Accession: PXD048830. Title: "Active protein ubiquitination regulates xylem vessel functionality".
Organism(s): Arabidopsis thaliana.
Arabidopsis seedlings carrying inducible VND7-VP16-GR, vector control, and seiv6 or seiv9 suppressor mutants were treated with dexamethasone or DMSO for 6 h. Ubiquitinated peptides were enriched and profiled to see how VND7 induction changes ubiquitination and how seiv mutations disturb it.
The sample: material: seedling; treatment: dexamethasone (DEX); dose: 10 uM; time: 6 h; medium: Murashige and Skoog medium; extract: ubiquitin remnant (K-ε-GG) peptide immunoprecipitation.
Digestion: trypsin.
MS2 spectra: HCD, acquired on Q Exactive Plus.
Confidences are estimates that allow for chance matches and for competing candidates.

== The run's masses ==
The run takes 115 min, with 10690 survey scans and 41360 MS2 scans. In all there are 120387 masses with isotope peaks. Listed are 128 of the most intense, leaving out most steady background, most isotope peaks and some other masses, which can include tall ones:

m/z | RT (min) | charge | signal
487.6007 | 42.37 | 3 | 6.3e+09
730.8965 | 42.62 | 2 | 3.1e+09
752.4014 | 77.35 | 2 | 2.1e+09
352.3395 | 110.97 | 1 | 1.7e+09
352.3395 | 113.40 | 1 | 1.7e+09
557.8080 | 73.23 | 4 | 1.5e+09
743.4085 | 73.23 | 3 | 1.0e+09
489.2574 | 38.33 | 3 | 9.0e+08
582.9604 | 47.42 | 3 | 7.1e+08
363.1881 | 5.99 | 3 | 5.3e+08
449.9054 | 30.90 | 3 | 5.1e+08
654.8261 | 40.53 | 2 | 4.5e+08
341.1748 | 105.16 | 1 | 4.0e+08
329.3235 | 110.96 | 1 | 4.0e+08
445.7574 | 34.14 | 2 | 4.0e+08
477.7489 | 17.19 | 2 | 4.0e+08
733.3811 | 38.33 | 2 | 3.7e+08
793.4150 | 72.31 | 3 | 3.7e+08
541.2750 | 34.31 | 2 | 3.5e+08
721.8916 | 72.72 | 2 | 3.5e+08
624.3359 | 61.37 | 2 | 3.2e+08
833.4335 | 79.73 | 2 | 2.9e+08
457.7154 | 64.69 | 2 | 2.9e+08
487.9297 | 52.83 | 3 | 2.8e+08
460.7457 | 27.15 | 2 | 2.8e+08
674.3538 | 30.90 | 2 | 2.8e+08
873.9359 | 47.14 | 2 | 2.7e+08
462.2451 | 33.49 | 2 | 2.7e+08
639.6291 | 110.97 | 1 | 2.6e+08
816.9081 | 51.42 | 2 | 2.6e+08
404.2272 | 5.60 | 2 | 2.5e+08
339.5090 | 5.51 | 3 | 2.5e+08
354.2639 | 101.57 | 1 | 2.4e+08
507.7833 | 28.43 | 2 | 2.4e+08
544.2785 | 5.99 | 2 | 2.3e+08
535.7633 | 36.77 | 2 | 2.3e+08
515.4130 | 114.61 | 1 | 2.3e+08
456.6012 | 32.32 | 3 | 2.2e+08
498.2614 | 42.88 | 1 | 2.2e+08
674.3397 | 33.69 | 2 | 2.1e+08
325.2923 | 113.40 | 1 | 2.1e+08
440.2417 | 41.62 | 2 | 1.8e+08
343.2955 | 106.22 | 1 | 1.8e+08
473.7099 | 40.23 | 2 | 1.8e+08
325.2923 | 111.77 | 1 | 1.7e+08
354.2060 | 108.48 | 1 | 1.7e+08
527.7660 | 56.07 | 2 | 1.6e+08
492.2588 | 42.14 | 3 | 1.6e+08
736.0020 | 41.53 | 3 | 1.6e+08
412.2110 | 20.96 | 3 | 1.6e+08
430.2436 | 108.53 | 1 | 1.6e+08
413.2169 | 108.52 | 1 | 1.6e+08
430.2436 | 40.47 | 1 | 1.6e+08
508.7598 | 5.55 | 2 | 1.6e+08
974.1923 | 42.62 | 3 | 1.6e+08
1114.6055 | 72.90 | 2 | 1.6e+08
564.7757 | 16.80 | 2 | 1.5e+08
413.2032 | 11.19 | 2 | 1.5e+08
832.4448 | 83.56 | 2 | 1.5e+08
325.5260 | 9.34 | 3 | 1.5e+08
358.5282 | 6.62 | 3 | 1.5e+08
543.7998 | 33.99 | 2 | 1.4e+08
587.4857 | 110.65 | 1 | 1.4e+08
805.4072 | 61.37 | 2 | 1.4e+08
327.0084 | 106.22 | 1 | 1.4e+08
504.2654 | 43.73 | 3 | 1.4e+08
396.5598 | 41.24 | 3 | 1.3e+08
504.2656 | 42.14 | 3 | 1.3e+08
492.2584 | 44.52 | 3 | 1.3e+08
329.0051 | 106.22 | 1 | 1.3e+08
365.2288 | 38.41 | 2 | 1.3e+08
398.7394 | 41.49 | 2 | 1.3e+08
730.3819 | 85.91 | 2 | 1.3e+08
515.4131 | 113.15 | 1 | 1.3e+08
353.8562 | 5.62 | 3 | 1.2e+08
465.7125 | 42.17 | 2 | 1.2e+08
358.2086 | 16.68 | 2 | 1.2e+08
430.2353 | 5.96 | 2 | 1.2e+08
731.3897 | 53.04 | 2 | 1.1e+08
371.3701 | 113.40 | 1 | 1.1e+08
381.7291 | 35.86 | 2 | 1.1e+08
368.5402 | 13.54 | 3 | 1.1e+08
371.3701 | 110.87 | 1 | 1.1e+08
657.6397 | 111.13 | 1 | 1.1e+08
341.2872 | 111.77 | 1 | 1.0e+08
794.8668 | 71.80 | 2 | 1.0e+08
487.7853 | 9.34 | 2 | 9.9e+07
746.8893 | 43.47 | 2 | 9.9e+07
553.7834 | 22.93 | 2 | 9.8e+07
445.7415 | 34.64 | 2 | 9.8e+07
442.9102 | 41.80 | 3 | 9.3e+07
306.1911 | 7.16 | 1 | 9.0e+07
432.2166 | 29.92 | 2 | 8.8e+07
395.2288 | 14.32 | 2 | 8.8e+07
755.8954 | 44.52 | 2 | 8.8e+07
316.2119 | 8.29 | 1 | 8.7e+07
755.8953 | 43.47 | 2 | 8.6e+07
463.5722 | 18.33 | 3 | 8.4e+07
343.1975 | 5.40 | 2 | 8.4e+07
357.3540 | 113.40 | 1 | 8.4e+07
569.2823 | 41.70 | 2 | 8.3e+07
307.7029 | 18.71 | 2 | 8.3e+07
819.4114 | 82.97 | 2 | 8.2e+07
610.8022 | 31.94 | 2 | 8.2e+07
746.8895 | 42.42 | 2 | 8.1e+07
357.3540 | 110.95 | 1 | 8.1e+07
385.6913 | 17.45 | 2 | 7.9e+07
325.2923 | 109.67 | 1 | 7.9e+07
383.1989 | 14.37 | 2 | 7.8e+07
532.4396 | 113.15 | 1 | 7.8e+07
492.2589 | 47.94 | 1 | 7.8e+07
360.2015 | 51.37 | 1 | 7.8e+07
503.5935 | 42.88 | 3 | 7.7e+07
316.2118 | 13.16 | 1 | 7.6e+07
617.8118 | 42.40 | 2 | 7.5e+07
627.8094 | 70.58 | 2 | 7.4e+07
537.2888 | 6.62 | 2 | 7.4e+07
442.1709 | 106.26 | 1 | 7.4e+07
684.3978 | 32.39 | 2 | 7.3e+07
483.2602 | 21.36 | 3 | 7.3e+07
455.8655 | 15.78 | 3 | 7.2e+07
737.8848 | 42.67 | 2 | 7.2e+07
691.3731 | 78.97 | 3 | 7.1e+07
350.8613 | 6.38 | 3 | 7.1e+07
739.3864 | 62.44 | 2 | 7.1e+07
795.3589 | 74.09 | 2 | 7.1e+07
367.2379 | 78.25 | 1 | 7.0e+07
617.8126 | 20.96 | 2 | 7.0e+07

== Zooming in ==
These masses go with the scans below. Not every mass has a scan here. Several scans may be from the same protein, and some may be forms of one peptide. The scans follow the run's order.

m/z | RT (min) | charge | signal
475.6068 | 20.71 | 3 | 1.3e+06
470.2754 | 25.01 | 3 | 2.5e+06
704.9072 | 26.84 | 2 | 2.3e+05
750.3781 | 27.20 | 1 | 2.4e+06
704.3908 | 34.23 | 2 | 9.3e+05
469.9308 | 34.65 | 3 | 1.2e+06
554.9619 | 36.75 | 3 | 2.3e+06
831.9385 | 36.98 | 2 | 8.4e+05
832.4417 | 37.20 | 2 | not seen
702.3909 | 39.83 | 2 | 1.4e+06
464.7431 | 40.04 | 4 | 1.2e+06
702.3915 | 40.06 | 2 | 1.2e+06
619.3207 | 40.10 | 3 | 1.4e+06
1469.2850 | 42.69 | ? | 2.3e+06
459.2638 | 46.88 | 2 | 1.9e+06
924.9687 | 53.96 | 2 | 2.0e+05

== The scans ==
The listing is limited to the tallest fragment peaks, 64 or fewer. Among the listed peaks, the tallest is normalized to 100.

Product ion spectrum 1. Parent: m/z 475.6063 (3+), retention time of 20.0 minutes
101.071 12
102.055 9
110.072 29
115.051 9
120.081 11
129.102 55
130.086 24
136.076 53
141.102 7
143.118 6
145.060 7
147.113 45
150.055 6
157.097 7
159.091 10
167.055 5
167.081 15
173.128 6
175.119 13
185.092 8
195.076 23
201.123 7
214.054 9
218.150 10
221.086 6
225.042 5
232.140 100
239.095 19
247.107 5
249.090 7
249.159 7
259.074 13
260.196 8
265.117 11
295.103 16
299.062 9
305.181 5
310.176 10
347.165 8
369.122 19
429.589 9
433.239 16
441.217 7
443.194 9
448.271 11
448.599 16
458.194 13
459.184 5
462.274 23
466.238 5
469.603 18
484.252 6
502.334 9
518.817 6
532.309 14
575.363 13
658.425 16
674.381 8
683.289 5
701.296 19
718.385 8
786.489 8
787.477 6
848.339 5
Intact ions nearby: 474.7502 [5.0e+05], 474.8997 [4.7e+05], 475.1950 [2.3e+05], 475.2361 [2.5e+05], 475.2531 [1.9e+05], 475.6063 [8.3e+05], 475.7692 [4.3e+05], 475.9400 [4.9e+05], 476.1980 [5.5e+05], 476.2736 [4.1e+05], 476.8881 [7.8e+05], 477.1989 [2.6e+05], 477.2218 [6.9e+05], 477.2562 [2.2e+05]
Peptide call: QM[+15.9949]LIHQGK[+114.0429]VLK (confidence 99%)
From: Ubiquitin receptor RAD23d (RAD23D, Q84L30) (or a close relative)
Matched peaks:
  101.071 a1
  110.072 Imm-H
  129.102 y1-H2O
  130.086 y1-NH3
  147.113 y1
  259.074 b2-NH3
  260.196 y2
  462.274 y7^2
  469.603 p-H2O^3
  484.252 b4-H2O
  518.817 y8^2
  575.363 y9^2
  658.425 y5
  786.489 y6

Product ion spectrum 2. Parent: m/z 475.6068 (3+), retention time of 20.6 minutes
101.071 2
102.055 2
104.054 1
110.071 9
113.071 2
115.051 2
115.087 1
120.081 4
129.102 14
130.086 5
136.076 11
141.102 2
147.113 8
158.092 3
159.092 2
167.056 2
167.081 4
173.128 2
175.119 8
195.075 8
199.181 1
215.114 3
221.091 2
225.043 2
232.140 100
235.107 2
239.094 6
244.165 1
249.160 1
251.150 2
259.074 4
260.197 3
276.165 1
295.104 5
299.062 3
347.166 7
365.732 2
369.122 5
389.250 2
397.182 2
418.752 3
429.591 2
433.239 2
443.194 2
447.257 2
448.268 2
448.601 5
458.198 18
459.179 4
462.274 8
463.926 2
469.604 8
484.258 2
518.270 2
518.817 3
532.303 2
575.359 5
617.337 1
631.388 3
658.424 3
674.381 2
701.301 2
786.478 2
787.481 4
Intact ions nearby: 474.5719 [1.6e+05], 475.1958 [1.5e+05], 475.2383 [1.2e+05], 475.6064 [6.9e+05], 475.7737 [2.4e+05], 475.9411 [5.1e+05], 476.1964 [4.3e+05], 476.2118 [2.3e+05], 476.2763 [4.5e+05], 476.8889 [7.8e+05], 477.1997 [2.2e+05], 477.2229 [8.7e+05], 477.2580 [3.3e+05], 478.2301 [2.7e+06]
Same precursor as scan 1. Recurring here: that scan's y1, y2, y5, y6, y7^2, y8^2 and y9^2.
Peptide call: QM[+15.9949]LIHQGK[+114.0429]VLK (confidence 99%)
From: Ubiquitin receptor RAD23d (RAD23D, Q84L30) (or a close relative)
Matched peaks:
  101.071 a1
  104.054 Imm-M
  110.071 Imm-H
  129.102 y1-H2O
  130.086 y1-NH3
  147.113 y1
  259.074 b2-NH3
  260.197 y2
  462.274 y7^2
  469.604 p-H2O^3
  484.258 b4-H2O
  518.817 y8^2
  575.359 y9^2
  658.424 y5
  786.478 y6

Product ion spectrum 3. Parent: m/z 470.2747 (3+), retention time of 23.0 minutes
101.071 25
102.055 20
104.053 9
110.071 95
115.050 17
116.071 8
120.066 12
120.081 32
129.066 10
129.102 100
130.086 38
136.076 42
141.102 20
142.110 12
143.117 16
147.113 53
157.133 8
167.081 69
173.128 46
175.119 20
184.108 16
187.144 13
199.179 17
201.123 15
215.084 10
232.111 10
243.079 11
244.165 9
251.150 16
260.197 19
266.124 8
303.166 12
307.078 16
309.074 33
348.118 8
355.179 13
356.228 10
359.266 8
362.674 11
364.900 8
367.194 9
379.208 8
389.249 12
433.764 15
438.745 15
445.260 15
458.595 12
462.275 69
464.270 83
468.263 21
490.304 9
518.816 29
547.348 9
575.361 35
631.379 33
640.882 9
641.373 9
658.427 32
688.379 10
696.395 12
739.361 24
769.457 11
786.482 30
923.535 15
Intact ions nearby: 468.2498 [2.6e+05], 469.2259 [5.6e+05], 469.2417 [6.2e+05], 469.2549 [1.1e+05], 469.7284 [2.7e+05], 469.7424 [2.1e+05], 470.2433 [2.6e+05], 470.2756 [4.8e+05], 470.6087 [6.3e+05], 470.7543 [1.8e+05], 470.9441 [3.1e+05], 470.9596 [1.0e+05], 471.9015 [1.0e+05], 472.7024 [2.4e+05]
Against scan 1, this peptide measures about 15.99 Da lighter. The peaks in common include scan 1's y1, y2, y5, y6, y7^2, y8^2 and y9^2.
Peptide call: QMLIHQGK[+114.0429]VLK (confidence 99%)
From: Ubiquitin receptor RAD23d (RAD23D, Q84L30) (or a close relative)
Matched peaks:
  101.071 a1
  104.053 Imm-M
  110.071 Imm-H
  129.102 y1-H2O
  130.086 y1-NH3
  147.113 y1
  232.111 a2
  243.079 b2-NH3
  251.150 internal-IH
  260.197 y2
  266.124 internal-HQ
  303.166 b5-H2O^2
  355.179 b3-H2O
  359.266 y3
  367.194 b6-H2O^2
  379.208 internal-IHQ
  462.275 y7^2
  464.270 p-H2O^3
  468.263 b4-H2O
  518.816 y8^2
  575.361 y9^2
  640.882 y10^2
  658.427 y5
  769.457 y6-NH3
  786.482 y6
  923.535 y7

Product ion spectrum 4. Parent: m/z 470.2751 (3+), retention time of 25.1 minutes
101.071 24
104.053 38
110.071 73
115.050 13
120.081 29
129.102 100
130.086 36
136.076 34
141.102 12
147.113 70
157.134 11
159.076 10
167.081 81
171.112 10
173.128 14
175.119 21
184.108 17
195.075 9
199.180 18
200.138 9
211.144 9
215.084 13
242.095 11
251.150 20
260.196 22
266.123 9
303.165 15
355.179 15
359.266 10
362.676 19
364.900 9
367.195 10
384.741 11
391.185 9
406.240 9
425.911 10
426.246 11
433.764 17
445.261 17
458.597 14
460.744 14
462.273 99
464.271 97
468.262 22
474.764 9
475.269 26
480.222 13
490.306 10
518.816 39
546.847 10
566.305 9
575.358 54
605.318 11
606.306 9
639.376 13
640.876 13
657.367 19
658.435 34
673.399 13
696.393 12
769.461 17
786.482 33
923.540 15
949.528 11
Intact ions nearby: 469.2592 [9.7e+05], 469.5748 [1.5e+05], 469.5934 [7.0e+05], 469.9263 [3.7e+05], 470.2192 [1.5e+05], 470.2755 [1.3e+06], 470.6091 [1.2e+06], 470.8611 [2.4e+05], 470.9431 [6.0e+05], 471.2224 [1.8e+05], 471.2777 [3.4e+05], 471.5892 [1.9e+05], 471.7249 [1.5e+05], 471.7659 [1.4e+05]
The same precursor as scan 3, but 2 min later. The peaks in common include scan 3's y2, y3, y6, y7, y7^2, y8^2, y9^2 and y10^2.
Peptide call: QMLIHQGK[+114.0429]VLK (confidence 99%)
From: Ubiquitin receptor RAD23d (RAD23D, Q84L30) (or a close relative)
Matched peaks:
  101.071 a1
  104.053 Imm-M
  110.071 Imm-H
  129.102 y1-H2O
  130.086 y1-NH3
  147.113 y1
  242.095 b2-H2O
  251.150 internal-IH
  260.196 y2
  266.123 internal-HQ
  303.165 b5-H2O^2
  355.179 b3-H2O
  359.266 y3
  367.195 b6-H2O^2
  462.273 y7^2
  464.271 p-H2O^3
  468.262 b4-H2O
  518.816 y8^2
  566.305 b9-H2O^2
  575.358 y9^2
  605.318 b5-H2O
  606.306 b5-NH3
  640.876 y10^2
  769.461 y6-NH3
  786.482 y6
  923.540 y7

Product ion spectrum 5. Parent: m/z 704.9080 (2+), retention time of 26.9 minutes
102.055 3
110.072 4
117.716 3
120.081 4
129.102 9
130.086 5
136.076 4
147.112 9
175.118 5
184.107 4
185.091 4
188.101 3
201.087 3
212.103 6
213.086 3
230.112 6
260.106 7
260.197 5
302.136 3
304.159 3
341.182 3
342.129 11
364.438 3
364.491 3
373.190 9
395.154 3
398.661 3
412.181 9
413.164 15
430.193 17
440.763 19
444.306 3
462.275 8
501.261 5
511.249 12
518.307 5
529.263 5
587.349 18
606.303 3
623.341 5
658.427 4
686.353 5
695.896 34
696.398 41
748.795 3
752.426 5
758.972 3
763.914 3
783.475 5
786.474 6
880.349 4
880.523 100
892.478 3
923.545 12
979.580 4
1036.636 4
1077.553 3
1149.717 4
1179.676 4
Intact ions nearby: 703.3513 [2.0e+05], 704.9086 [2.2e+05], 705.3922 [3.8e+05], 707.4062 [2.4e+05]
Same neutral mass as scan 3, in a different charge state, but 4 min later. The peaks in common include that scan's y1, y2, y5, y6, y7 and y7^2.
Peptide call: QMLIHQGK[+114.0429]VLK (confidence 99%)
From: Ubiquitin receptor RAD23d (RAD23D, Q84L30) (or a close relative)
Matched peaks:
  110.072 Imm-H
  129.102 y1-H2O
  130.086 y1-NH3
  147.112 y1
  260.106 b2
  260.197 y2
  373.190 b3
  462.275 y7^2
  606.303 b5-NH3
  623.341 b5
  658.427 y5
  695.896 p-H2O^2
  696.398 p-NH3^2
  786.474 y6
  923.545 y7
  1036.636 y8
  1149.717 y9

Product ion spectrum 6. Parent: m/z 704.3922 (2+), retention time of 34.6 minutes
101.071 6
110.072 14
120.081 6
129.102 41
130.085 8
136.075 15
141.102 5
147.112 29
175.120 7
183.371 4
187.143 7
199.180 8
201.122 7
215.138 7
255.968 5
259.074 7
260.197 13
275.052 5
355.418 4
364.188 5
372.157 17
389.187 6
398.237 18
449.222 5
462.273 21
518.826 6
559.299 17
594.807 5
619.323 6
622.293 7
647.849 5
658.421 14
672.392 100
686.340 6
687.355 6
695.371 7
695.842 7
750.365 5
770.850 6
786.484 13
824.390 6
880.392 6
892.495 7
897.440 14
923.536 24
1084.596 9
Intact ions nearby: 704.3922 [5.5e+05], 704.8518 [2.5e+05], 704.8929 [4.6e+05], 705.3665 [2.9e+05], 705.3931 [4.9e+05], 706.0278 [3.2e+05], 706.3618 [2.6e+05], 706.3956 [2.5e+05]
Against scan 1, this peptide measures about 17.03 Da lighter. Recurring here: scan 1's y1, y2, y5, y6 and y7^2.
Peptide call: [-17.0265]-QM[+15.9949]LIHQGK[+114.0429]VLK (confidence 99%)
From: Ubiquitin receptor RAD23d (RAD23D, Q84L30) (or a close relative)
Matched peaks:
  101.071 Imm-Q
  110.072 Imm-H
  129.102 y1-H2O
  130.085 y1-NH3
  147.112 y1
  259.074 b2
  260.197 y2
  372.157 b3
  462.273 y7^2
  622.293 b5
  658.421 y5
  672.392 p-CH4SO^2
  750.365 b6
  786.484 y6
  923.536 y7

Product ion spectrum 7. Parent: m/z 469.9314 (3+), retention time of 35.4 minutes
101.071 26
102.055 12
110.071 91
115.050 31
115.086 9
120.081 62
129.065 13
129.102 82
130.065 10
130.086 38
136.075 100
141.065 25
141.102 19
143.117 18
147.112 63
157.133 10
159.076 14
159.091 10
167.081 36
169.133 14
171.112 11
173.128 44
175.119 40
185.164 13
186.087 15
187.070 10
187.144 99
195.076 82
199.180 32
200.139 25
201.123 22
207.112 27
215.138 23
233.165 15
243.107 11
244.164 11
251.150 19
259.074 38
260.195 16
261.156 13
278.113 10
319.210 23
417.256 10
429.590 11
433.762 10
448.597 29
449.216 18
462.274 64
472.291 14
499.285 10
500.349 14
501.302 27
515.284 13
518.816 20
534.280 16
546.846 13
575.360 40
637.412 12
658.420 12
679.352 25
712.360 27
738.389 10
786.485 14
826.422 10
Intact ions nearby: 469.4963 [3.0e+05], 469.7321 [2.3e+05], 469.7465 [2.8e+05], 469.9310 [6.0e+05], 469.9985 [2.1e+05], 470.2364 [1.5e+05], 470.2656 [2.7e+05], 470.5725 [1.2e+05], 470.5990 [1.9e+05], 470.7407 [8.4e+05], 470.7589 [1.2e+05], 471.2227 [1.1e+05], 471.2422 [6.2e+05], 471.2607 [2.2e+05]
The same neutral mass as scan 6, in a different charge state. Shared peaks include scan 6's b2, y1, y2, y5, y6 and y7^2.
Peptide call: [-17.0265]-QM[+15.9949]LIHQGK[+114.0429]VLK (confidence 99%)
From: Ubiquitin receptor RAD23d (RAD23D, Q84L30) (or a close relative)
Matched peaks:
  101.071 Imm-Q
  110.071 Imm-H
  129.102 y1-H2O
  130.086 y1-NH3
  147.112 y1
  195.076 b2-CH4SO
  259.074 b2
  260.195 y2
  448.597 p-CH4SO^3
  462.274 y7^2
  518.816 y8^2
  575.360 y9^2
  658.420 y5
  786.485 y6

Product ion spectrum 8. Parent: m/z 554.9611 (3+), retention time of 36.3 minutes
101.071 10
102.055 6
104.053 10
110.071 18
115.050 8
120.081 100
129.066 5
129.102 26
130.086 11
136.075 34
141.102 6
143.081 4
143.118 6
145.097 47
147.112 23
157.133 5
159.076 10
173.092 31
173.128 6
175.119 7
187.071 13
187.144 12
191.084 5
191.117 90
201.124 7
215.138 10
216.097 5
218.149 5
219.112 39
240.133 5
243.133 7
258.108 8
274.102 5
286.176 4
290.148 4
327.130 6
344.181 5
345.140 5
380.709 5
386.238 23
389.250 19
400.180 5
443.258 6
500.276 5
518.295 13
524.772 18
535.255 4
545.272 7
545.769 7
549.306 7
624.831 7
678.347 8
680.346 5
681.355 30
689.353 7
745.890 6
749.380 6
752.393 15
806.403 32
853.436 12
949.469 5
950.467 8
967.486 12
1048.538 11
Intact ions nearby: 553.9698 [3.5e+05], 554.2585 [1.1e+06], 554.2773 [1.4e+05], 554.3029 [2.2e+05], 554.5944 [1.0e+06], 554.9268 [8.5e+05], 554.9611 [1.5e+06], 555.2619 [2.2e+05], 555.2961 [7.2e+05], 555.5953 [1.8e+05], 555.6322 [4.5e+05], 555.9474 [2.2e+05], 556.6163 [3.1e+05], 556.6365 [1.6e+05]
Peptide call: TAIETVK[+114.0429]GAEYPAAK (confidence 99%)
From: Ubiquitin receptor RAD23d (RAD23D, Q84L30)
Matched peaks:
  102.055 Imm-E
  129.102 y1-H2O
  130.086 y1-NH3
  136.075 Imm-Y
  145.097 y3^2
  147.112 y1
  173.092 b2
  201.124 y2-NH3
  218.149 y2
  240.133 internal-PAA
  258.108 internal-GAE
  286.176 b3
  344.181 internal-IET
  386.238 y4
  443.258 internal-TVK[+114.0429]
  524.772 y9^2
  549.306 y5
  624.831 y11^2
  678.347 y6
  680.346 y12-H2O^2
  689.353 y12^2
  745.890 y13^2
  749.380 y7
  806.403 y8
  1048.538 y9

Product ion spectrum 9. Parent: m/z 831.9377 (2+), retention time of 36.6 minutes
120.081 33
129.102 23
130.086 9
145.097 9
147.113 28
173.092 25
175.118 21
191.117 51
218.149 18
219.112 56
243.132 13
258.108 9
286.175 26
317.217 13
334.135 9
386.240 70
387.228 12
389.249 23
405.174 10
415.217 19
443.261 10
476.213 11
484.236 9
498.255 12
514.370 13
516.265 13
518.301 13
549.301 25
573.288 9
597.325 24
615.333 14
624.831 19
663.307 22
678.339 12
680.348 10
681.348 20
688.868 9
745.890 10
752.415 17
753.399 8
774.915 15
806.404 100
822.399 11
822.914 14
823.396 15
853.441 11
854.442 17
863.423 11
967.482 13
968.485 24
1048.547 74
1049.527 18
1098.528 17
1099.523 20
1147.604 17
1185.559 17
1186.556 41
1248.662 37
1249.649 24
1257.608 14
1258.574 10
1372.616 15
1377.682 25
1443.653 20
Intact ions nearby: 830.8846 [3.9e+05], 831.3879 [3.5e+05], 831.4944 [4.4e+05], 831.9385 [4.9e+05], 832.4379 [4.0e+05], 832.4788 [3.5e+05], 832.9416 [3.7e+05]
Same neutral mass as scan 8, in a different charge state and at about the same time. The peaks in common include that scan's y2, y4, y5, y6, y8, y9, y11^2 and y13^2.
Peptide call: TAIETVK[+114.0429]GAEYPAAK (confidence 99%)
From: Ubiquitin receptor RAD23d (RAD23D, Q84L30)
Matched peaks:
  129.102 y1-H2O
  130.086 y1-NH3
  145.097 a2
  147.113 y1
  173.092 b2
  218.149 y2
  243.132 internal-IE
  258.108 internal-GAE
  286.175 b3
  386.240 y4
  415.217 b4
  443.261 internal-TVK[+114.0429]
  498.255 b5-H2O
  516.265 b5
  549.301 y5
  597.325 b6-H2O
  615.333 b6
  624.831 y11^2
  678.339 y6
  680.348 y12-H2O^2
  745.890 y13^2
  806.404 y8
  1048.547 y9
  1147.604 y10
  1248.662 y11
  1377.682 y12

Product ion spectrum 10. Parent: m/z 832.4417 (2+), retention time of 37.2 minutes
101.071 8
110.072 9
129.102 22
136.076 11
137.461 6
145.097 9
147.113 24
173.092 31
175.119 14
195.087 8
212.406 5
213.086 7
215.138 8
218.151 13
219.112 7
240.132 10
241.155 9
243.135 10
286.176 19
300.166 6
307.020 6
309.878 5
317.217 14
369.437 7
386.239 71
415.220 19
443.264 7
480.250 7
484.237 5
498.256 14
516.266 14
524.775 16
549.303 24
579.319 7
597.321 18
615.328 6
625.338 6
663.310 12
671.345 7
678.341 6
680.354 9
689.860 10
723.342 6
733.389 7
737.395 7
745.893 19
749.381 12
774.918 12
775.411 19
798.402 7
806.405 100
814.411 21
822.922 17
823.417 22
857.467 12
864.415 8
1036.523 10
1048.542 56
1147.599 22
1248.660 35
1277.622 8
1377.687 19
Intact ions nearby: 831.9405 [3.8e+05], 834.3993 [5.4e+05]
Peptide call: TAIETVK[+114.0429]GAEYPAAK isolated at M+1 (confidence 99%)
From: Ubiquitin receptor RAD23d (RAD23D, Q84L30)
Matched peaks:
  129.102 y1-H2O
  136.076 Imm-Y
  145.097 a2
  147.113 y1
  173.092 b2
  215.138 internal-IE-CO
  218.151 y2
  240.132 internal-PAA
  243.135 internal-IE
  286.176 b3
  300.166 internal-K[+114.0429]G
  386.239 y4
  415.220 b4
  443.264 internal-TVK[+114.0429]
  498.256 b5-H2O
  516.266 b5
  524.775 y9^2
  549.303 y5
  597.321 b6-H2O
  615.328 b6
  678.341 y6
  680.354 y12-H2O^2
  745.893 y13^2
  749.381 y7
  806.405 y8
  822.922 p-H2O^2
  823.417 p-NH3^2
  857.467 b7
  1048.542 y9
  1147.599 y10
  1248.660 y11
  1277.622 b11
  1377.687 y12

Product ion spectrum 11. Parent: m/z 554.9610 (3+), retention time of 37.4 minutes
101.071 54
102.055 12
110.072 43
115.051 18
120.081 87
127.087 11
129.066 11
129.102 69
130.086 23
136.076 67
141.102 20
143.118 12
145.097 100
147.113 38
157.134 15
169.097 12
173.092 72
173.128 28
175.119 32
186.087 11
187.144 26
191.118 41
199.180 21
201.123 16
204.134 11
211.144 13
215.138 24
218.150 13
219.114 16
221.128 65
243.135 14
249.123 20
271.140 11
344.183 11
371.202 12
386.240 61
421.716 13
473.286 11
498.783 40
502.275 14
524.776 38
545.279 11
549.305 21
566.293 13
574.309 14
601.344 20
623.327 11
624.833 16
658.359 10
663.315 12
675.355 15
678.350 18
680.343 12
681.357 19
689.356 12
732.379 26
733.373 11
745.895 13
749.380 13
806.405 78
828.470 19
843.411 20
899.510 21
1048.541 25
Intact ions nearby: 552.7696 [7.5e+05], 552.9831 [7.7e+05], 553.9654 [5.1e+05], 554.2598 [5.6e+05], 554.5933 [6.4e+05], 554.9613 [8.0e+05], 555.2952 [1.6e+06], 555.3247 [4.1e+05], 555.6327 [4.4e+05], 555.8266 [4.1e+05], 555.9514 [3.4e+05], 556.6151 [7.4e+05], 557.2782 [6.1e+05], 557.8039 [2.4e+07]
Same precursor as scan 8. Recurring here: that scan's y6, y7, y8, y9, y9^2, y11^2, y12^2 and y13^2.
Peptide call: TAIETVK[+114.0429]GAEYPAAK (confidence 99%)
From: Ubiquitin receptor RAD23d (RAD23D, Q84L30)
Matched peaks:
  102.055 Imm-E
  129.102 y1-H2O
  130.086 y1-NH3
  136.076 Imm-Y
  145.097 y3^2
  147.113 y1
  173.092 b2
  201.123 y2-NH3
  218.150 y2
  344.183 internal-IET
  371.202 internal-K[+114.0429]GA
  386.240 y4
  524.776 y9^2
  549.305 y5
  574.309 y10^2
  624.833 y11^2
  678.350 y6
  680.343 y12-H2O^2
  689.356 y12^2
  745.895 y13^2
  749.380 y7
  806.405 y8
  1048.541 y9

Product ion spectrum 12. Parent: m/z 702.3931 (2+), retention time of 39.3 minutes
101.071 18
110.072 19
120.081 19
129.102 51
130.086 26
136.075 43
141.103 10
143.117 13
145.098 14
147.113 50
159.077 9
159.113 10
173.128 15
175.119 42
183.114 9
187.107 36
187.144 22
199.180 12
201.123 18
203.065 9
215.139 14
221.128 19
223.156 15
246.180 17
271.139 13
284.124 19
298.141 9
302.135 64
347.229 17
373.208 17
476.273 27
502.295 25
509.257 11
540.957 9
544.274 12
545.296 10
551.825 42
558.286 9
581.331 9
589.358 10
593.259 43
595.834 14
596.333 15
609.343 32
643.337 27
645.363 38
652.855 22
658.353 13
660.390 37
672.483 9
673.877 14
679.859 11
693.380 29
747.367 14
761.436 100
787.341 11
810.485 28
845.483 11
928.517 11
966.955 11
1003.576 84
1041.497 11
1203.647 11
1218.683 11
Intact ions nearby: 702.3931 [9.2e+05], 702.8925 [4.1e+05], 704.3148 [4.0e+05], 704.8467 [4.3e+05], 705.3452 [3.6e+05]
Peptide call: VSDVK[+114.0429]TAIETVK (confidence 99%)
From: Ubiquitin receptor RAD23d (RAD23D, Q84L30)
Matched peaks:
  129.102 y1-H2O
  130.086 y1-NH3
  147.113 y1
  159.113 a2
  173.128 internal-TV-CO
  183.114 internal-TV-H2O
  187.107 b2
  201.123 internal-TV
  203.065 internal-SD
  246.180 y2
  284.124 b3-H2O
  302.135 b3
  347.229 y3
  476.273 y4
  502.295 y8^2
  544.274 internal-SDVK[+114.0429]
  551.825 y9^2
  558.286 internal-DVK[+114.0429]T
  589.358 y5
  609.343 y10^2
  643.337 b5
  652.855 y11^2
  660.390 y6
  693.380 p-H2O^2
  761.436 y7
  928.517 b8
  1003.576 y8

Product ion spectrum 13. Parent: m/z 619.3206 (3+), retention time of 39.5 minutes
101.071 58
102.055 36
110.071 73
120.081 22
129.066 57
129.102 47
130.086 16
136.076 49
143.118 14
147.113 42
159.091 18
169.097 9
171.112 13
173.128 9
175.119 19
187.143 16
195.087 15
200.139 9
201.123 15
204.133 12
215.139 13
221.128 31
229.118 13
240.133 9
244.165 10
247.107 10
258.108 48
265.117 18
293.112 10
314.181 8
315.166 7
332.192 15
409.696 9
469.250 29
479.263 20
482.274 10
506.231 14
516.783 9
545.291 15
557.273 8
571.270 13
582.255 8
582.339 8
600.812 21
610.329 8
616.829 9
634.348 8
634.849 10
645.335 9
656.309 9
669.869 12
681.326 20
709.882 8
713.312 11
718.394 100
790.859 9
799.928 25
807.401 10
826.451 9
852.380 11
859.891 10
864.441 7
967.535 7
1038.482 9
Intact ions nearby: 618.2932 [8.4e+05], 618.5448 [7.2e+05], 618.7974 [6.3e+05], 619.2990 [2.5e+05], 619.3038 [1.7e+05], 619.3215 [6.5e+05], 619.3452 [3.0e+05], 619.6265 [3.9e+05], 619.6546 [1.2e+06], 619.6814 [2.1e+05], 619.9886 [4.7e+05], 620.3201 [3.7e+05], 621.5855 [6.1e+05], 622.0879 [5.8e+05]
Peptide call: GAEYPAAK[+114.0429]QMLIHQGK (confidence 99%)
From: Ubiquitin receptor RAD23d (RAD23D, Q84L30)
Matched peaks:
  101.071 a2
  102.055 Imm-E
  110.071 Imm-H
  129.066 b2
  129.102 y1-H2O
  130.086 y1-NH3
  136.076 Imm-Y
  147.113 y1
  169.097 internal-PA
  204.133 y2
  240.133 internal-PAA
  258.108 b3
  265.117 internal-EY-CO
  293.112 internal-EY
  314.181 y3-H2O
  315.166 y3-NH3
  332.192 y3
  469.250 y4
  482.274 internal-PAAK[+114.0429]
  582.339 y5
  610.329 internal-PAAK[+114.0429]Q
  634.348 y10^2
  634.849 y10^2 M+1
  669.869 y11^2
  709.882 y12-NH3^2
  718.394 y12^2
  799.928 y13^2
  826.451 y7
  864.441 y14^2

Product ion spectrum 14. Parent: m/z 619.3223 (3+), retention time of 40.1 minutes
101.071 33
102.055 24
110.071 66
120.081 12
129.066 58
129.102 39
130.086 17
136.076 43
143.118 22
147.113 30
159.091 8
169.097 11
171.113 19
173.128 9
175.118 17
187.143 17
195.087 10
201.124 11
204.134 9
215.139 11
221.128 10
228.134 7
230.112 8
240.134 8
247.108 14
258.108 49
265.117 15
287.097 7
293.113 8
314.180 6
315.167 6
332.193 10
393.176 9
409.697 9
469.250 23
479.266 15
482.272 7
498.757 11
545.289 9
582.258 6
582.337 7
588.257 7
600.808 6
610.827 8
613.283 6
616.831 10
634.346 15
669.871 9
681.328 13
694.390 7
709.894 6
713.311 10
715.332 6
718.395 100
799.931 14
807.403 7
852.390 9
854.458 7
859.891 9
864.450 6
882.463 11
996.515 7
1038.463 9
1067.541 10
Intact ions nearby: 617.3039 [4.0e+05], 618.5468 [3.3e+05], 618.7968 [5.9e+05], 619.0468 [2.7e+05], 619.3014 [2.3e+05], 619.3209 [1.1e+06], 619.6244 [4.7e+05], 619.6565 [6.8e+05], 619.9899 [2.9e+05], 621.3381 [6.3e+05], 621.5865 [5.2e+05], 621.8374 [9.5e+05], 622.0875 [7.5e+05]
The same precursor as scan 13. The peaks in common include scan 13's y3, y4, y5, y10^2, y11^2, y12^2, y13^2 and y14^2.
Peptide call: GAEYPAAK[+114.0429]QMLIHQGK (confidence 99%)
From: Ubiquitin receptor RAD23d (RAD23D, Q84L30)
Matched peaks:
  101.071 a2
  102.055 Imm-E
  110.071 Imm-H
  129.066 b2
  129.102 y1-H2O
  130.086 y1-NH3
  136.076 Imm-Y
  147.113 y1
  169.097 internal-PA
  204.134 y2
  230.112 a3
  240.134 internal-PAA
  258.108 b3
  265.117 internal-EY-CO
  293.113 internal-EY
  314.180 y3-H2O
  315.167 y3-NH3
  332.193 y3
  469.250 y4
  482.272 internal-PAAK[+114.0429]
  582.337 y5
  634.346 y10^2
  669.871 y11^2
  718.395 y12^2
  799.931 y13^2
  864.450 y14^2

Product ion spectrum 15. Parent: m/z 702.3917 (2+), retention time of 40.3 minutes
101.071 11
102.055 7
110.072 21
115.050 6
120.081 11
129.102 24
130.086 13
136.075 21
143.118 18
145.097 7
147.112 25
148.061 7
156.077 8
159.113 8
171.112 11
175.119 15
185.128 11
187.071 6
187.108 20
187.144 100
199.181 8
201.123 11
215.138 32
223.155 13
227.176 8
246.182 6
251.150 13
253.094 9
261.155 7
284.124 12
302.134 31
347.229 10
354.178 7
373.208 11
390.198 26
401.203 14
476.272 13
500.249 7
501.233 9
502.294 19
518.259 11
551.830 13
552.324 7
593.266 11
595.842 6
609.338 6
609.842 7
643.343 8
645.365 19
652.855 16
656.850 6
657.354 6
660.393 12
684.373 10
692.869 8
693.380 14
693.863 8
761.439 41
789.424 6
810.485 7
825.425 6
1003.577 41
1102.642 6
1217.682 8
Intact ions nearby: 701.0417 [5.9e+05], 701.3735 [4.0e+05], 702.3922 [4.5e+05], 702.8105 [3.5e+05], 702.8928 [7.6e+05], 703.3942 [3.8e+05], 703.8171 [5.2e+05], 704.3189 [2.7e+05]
The same precursor as scan 12. Recurring here: that scan's y4, y6, y7, y8, y8^2, y9^2, y10^2 and y11^2.
Peptide call: VSDVK[+114.0429]TAIETVK (confidence 99%)
From: Ubiquitin receptor RAD23d (RAD23D, Q84L30)
Matched peaks:
  102.055 Imm-E
  129.102 y1-H2O
  130.086 y1-NH3
  147.112 y1
  159.113 a2
  187.108 b2
  246.182 y2
  284.124 b3-H2O
  302.134 b3
  347.229 y3
  373.208 a4
  401.203 b4
  476.272 y4
  502.294 y8^2
  551.830 y9^2
  609.338 y10^2
  609.842 y10^2 M+1
  643.343 b5
  652.855 y11^2
  660.393 y6
  693.380 p-H2O^2
  761.439 y7
  1003.577 y8
  1102.642 y9
  1217.682 y10

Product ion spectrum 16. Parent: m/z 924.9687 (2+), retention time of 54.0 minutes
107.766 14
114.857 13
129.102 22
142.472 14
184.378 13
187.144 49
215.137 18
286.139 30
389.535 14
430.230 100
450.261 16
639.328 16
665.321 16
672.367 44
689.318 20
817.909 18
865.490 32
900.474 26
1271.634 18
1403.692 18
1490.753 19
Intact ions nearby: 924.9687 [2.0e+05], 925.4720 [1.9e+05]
Peptide call: TLSGSNFEIEVK[+114.0429]PADK (confidence 90%)
From: Ubiquitin receptor RAD23d (RAD23D, Q84L30)
Matched peaks:
  129.102 y1-H2O
  187.144 a2
  215.137 b2
  430.230 y4
  672.367 y5
  689.318 b7-H2O
  817.909 y14^2
  900.474 y7
  1403.692 y11
  1490.753 y12

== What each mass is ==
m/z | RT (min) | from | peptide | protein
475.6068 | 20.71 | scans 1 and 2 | QM[+15.9949]LIHQGK[+114.0429]VLK | RAD23D (or a close relative)
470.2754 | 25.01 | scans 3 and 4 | QMLIHQGK[+114.0429]VLK | RAD23D (or a close relative)
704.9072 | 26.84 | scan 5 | QMLIHQGK[+114.0429]VLK | RAD23D (or a close relative)
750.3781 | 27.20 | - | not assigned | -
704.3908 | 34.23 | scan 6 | [-17.0265]-QM[+15.9949]LIHQGK[+114.0429]VLK | RAD23D (or a close relative)
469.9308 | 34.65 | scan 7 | [-17.0265]-QM[+15.9949]LIHQGK[+114.0429]VLK | RAD23D (or a close relative)
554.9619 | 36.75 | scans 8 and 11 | TAIETVK[+114.0429]GAEYPAAK | RAD23D
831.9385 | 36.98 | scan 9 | TAIETVK[+114.0429]GAEYPAAK | RAD23D
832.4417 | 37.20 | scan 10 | TAIETVK[+114.0429]GAEYPAAK isolated at M+1 | RAD23D
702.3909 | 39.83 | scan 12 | VSDVK[+114.0429]TAIETVK | RAD23D
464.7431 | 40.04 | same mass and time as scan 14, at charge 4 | GAEYPAAK[+114.0429]QMLIHQGK | RAD23D
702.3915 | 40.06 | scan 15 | VSDVK[+114.0429]TAIETVK | RAD23D
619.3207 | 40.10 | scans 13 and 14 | GAEYPAAK[+114.0429]QMLIHQGK | RAD23D
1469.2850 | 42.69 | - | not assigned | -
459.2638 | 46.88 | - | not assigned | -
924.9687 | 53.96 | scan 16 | TLSGSNFEIEVK[+114.0429]PADK | RAD23D

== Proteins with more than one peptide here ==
- Scans 1, 2, 3, 4, 5, 6, 7, 8, 9, 10, 11, 12, 13, 14, 15 and 16: 5 peptides of Ubiquitin receptor RAD23d (RAD23D, Q84L30). These scans cover residues 7-53 of its 378 residues. 1 of the peptides could also come from a close relative.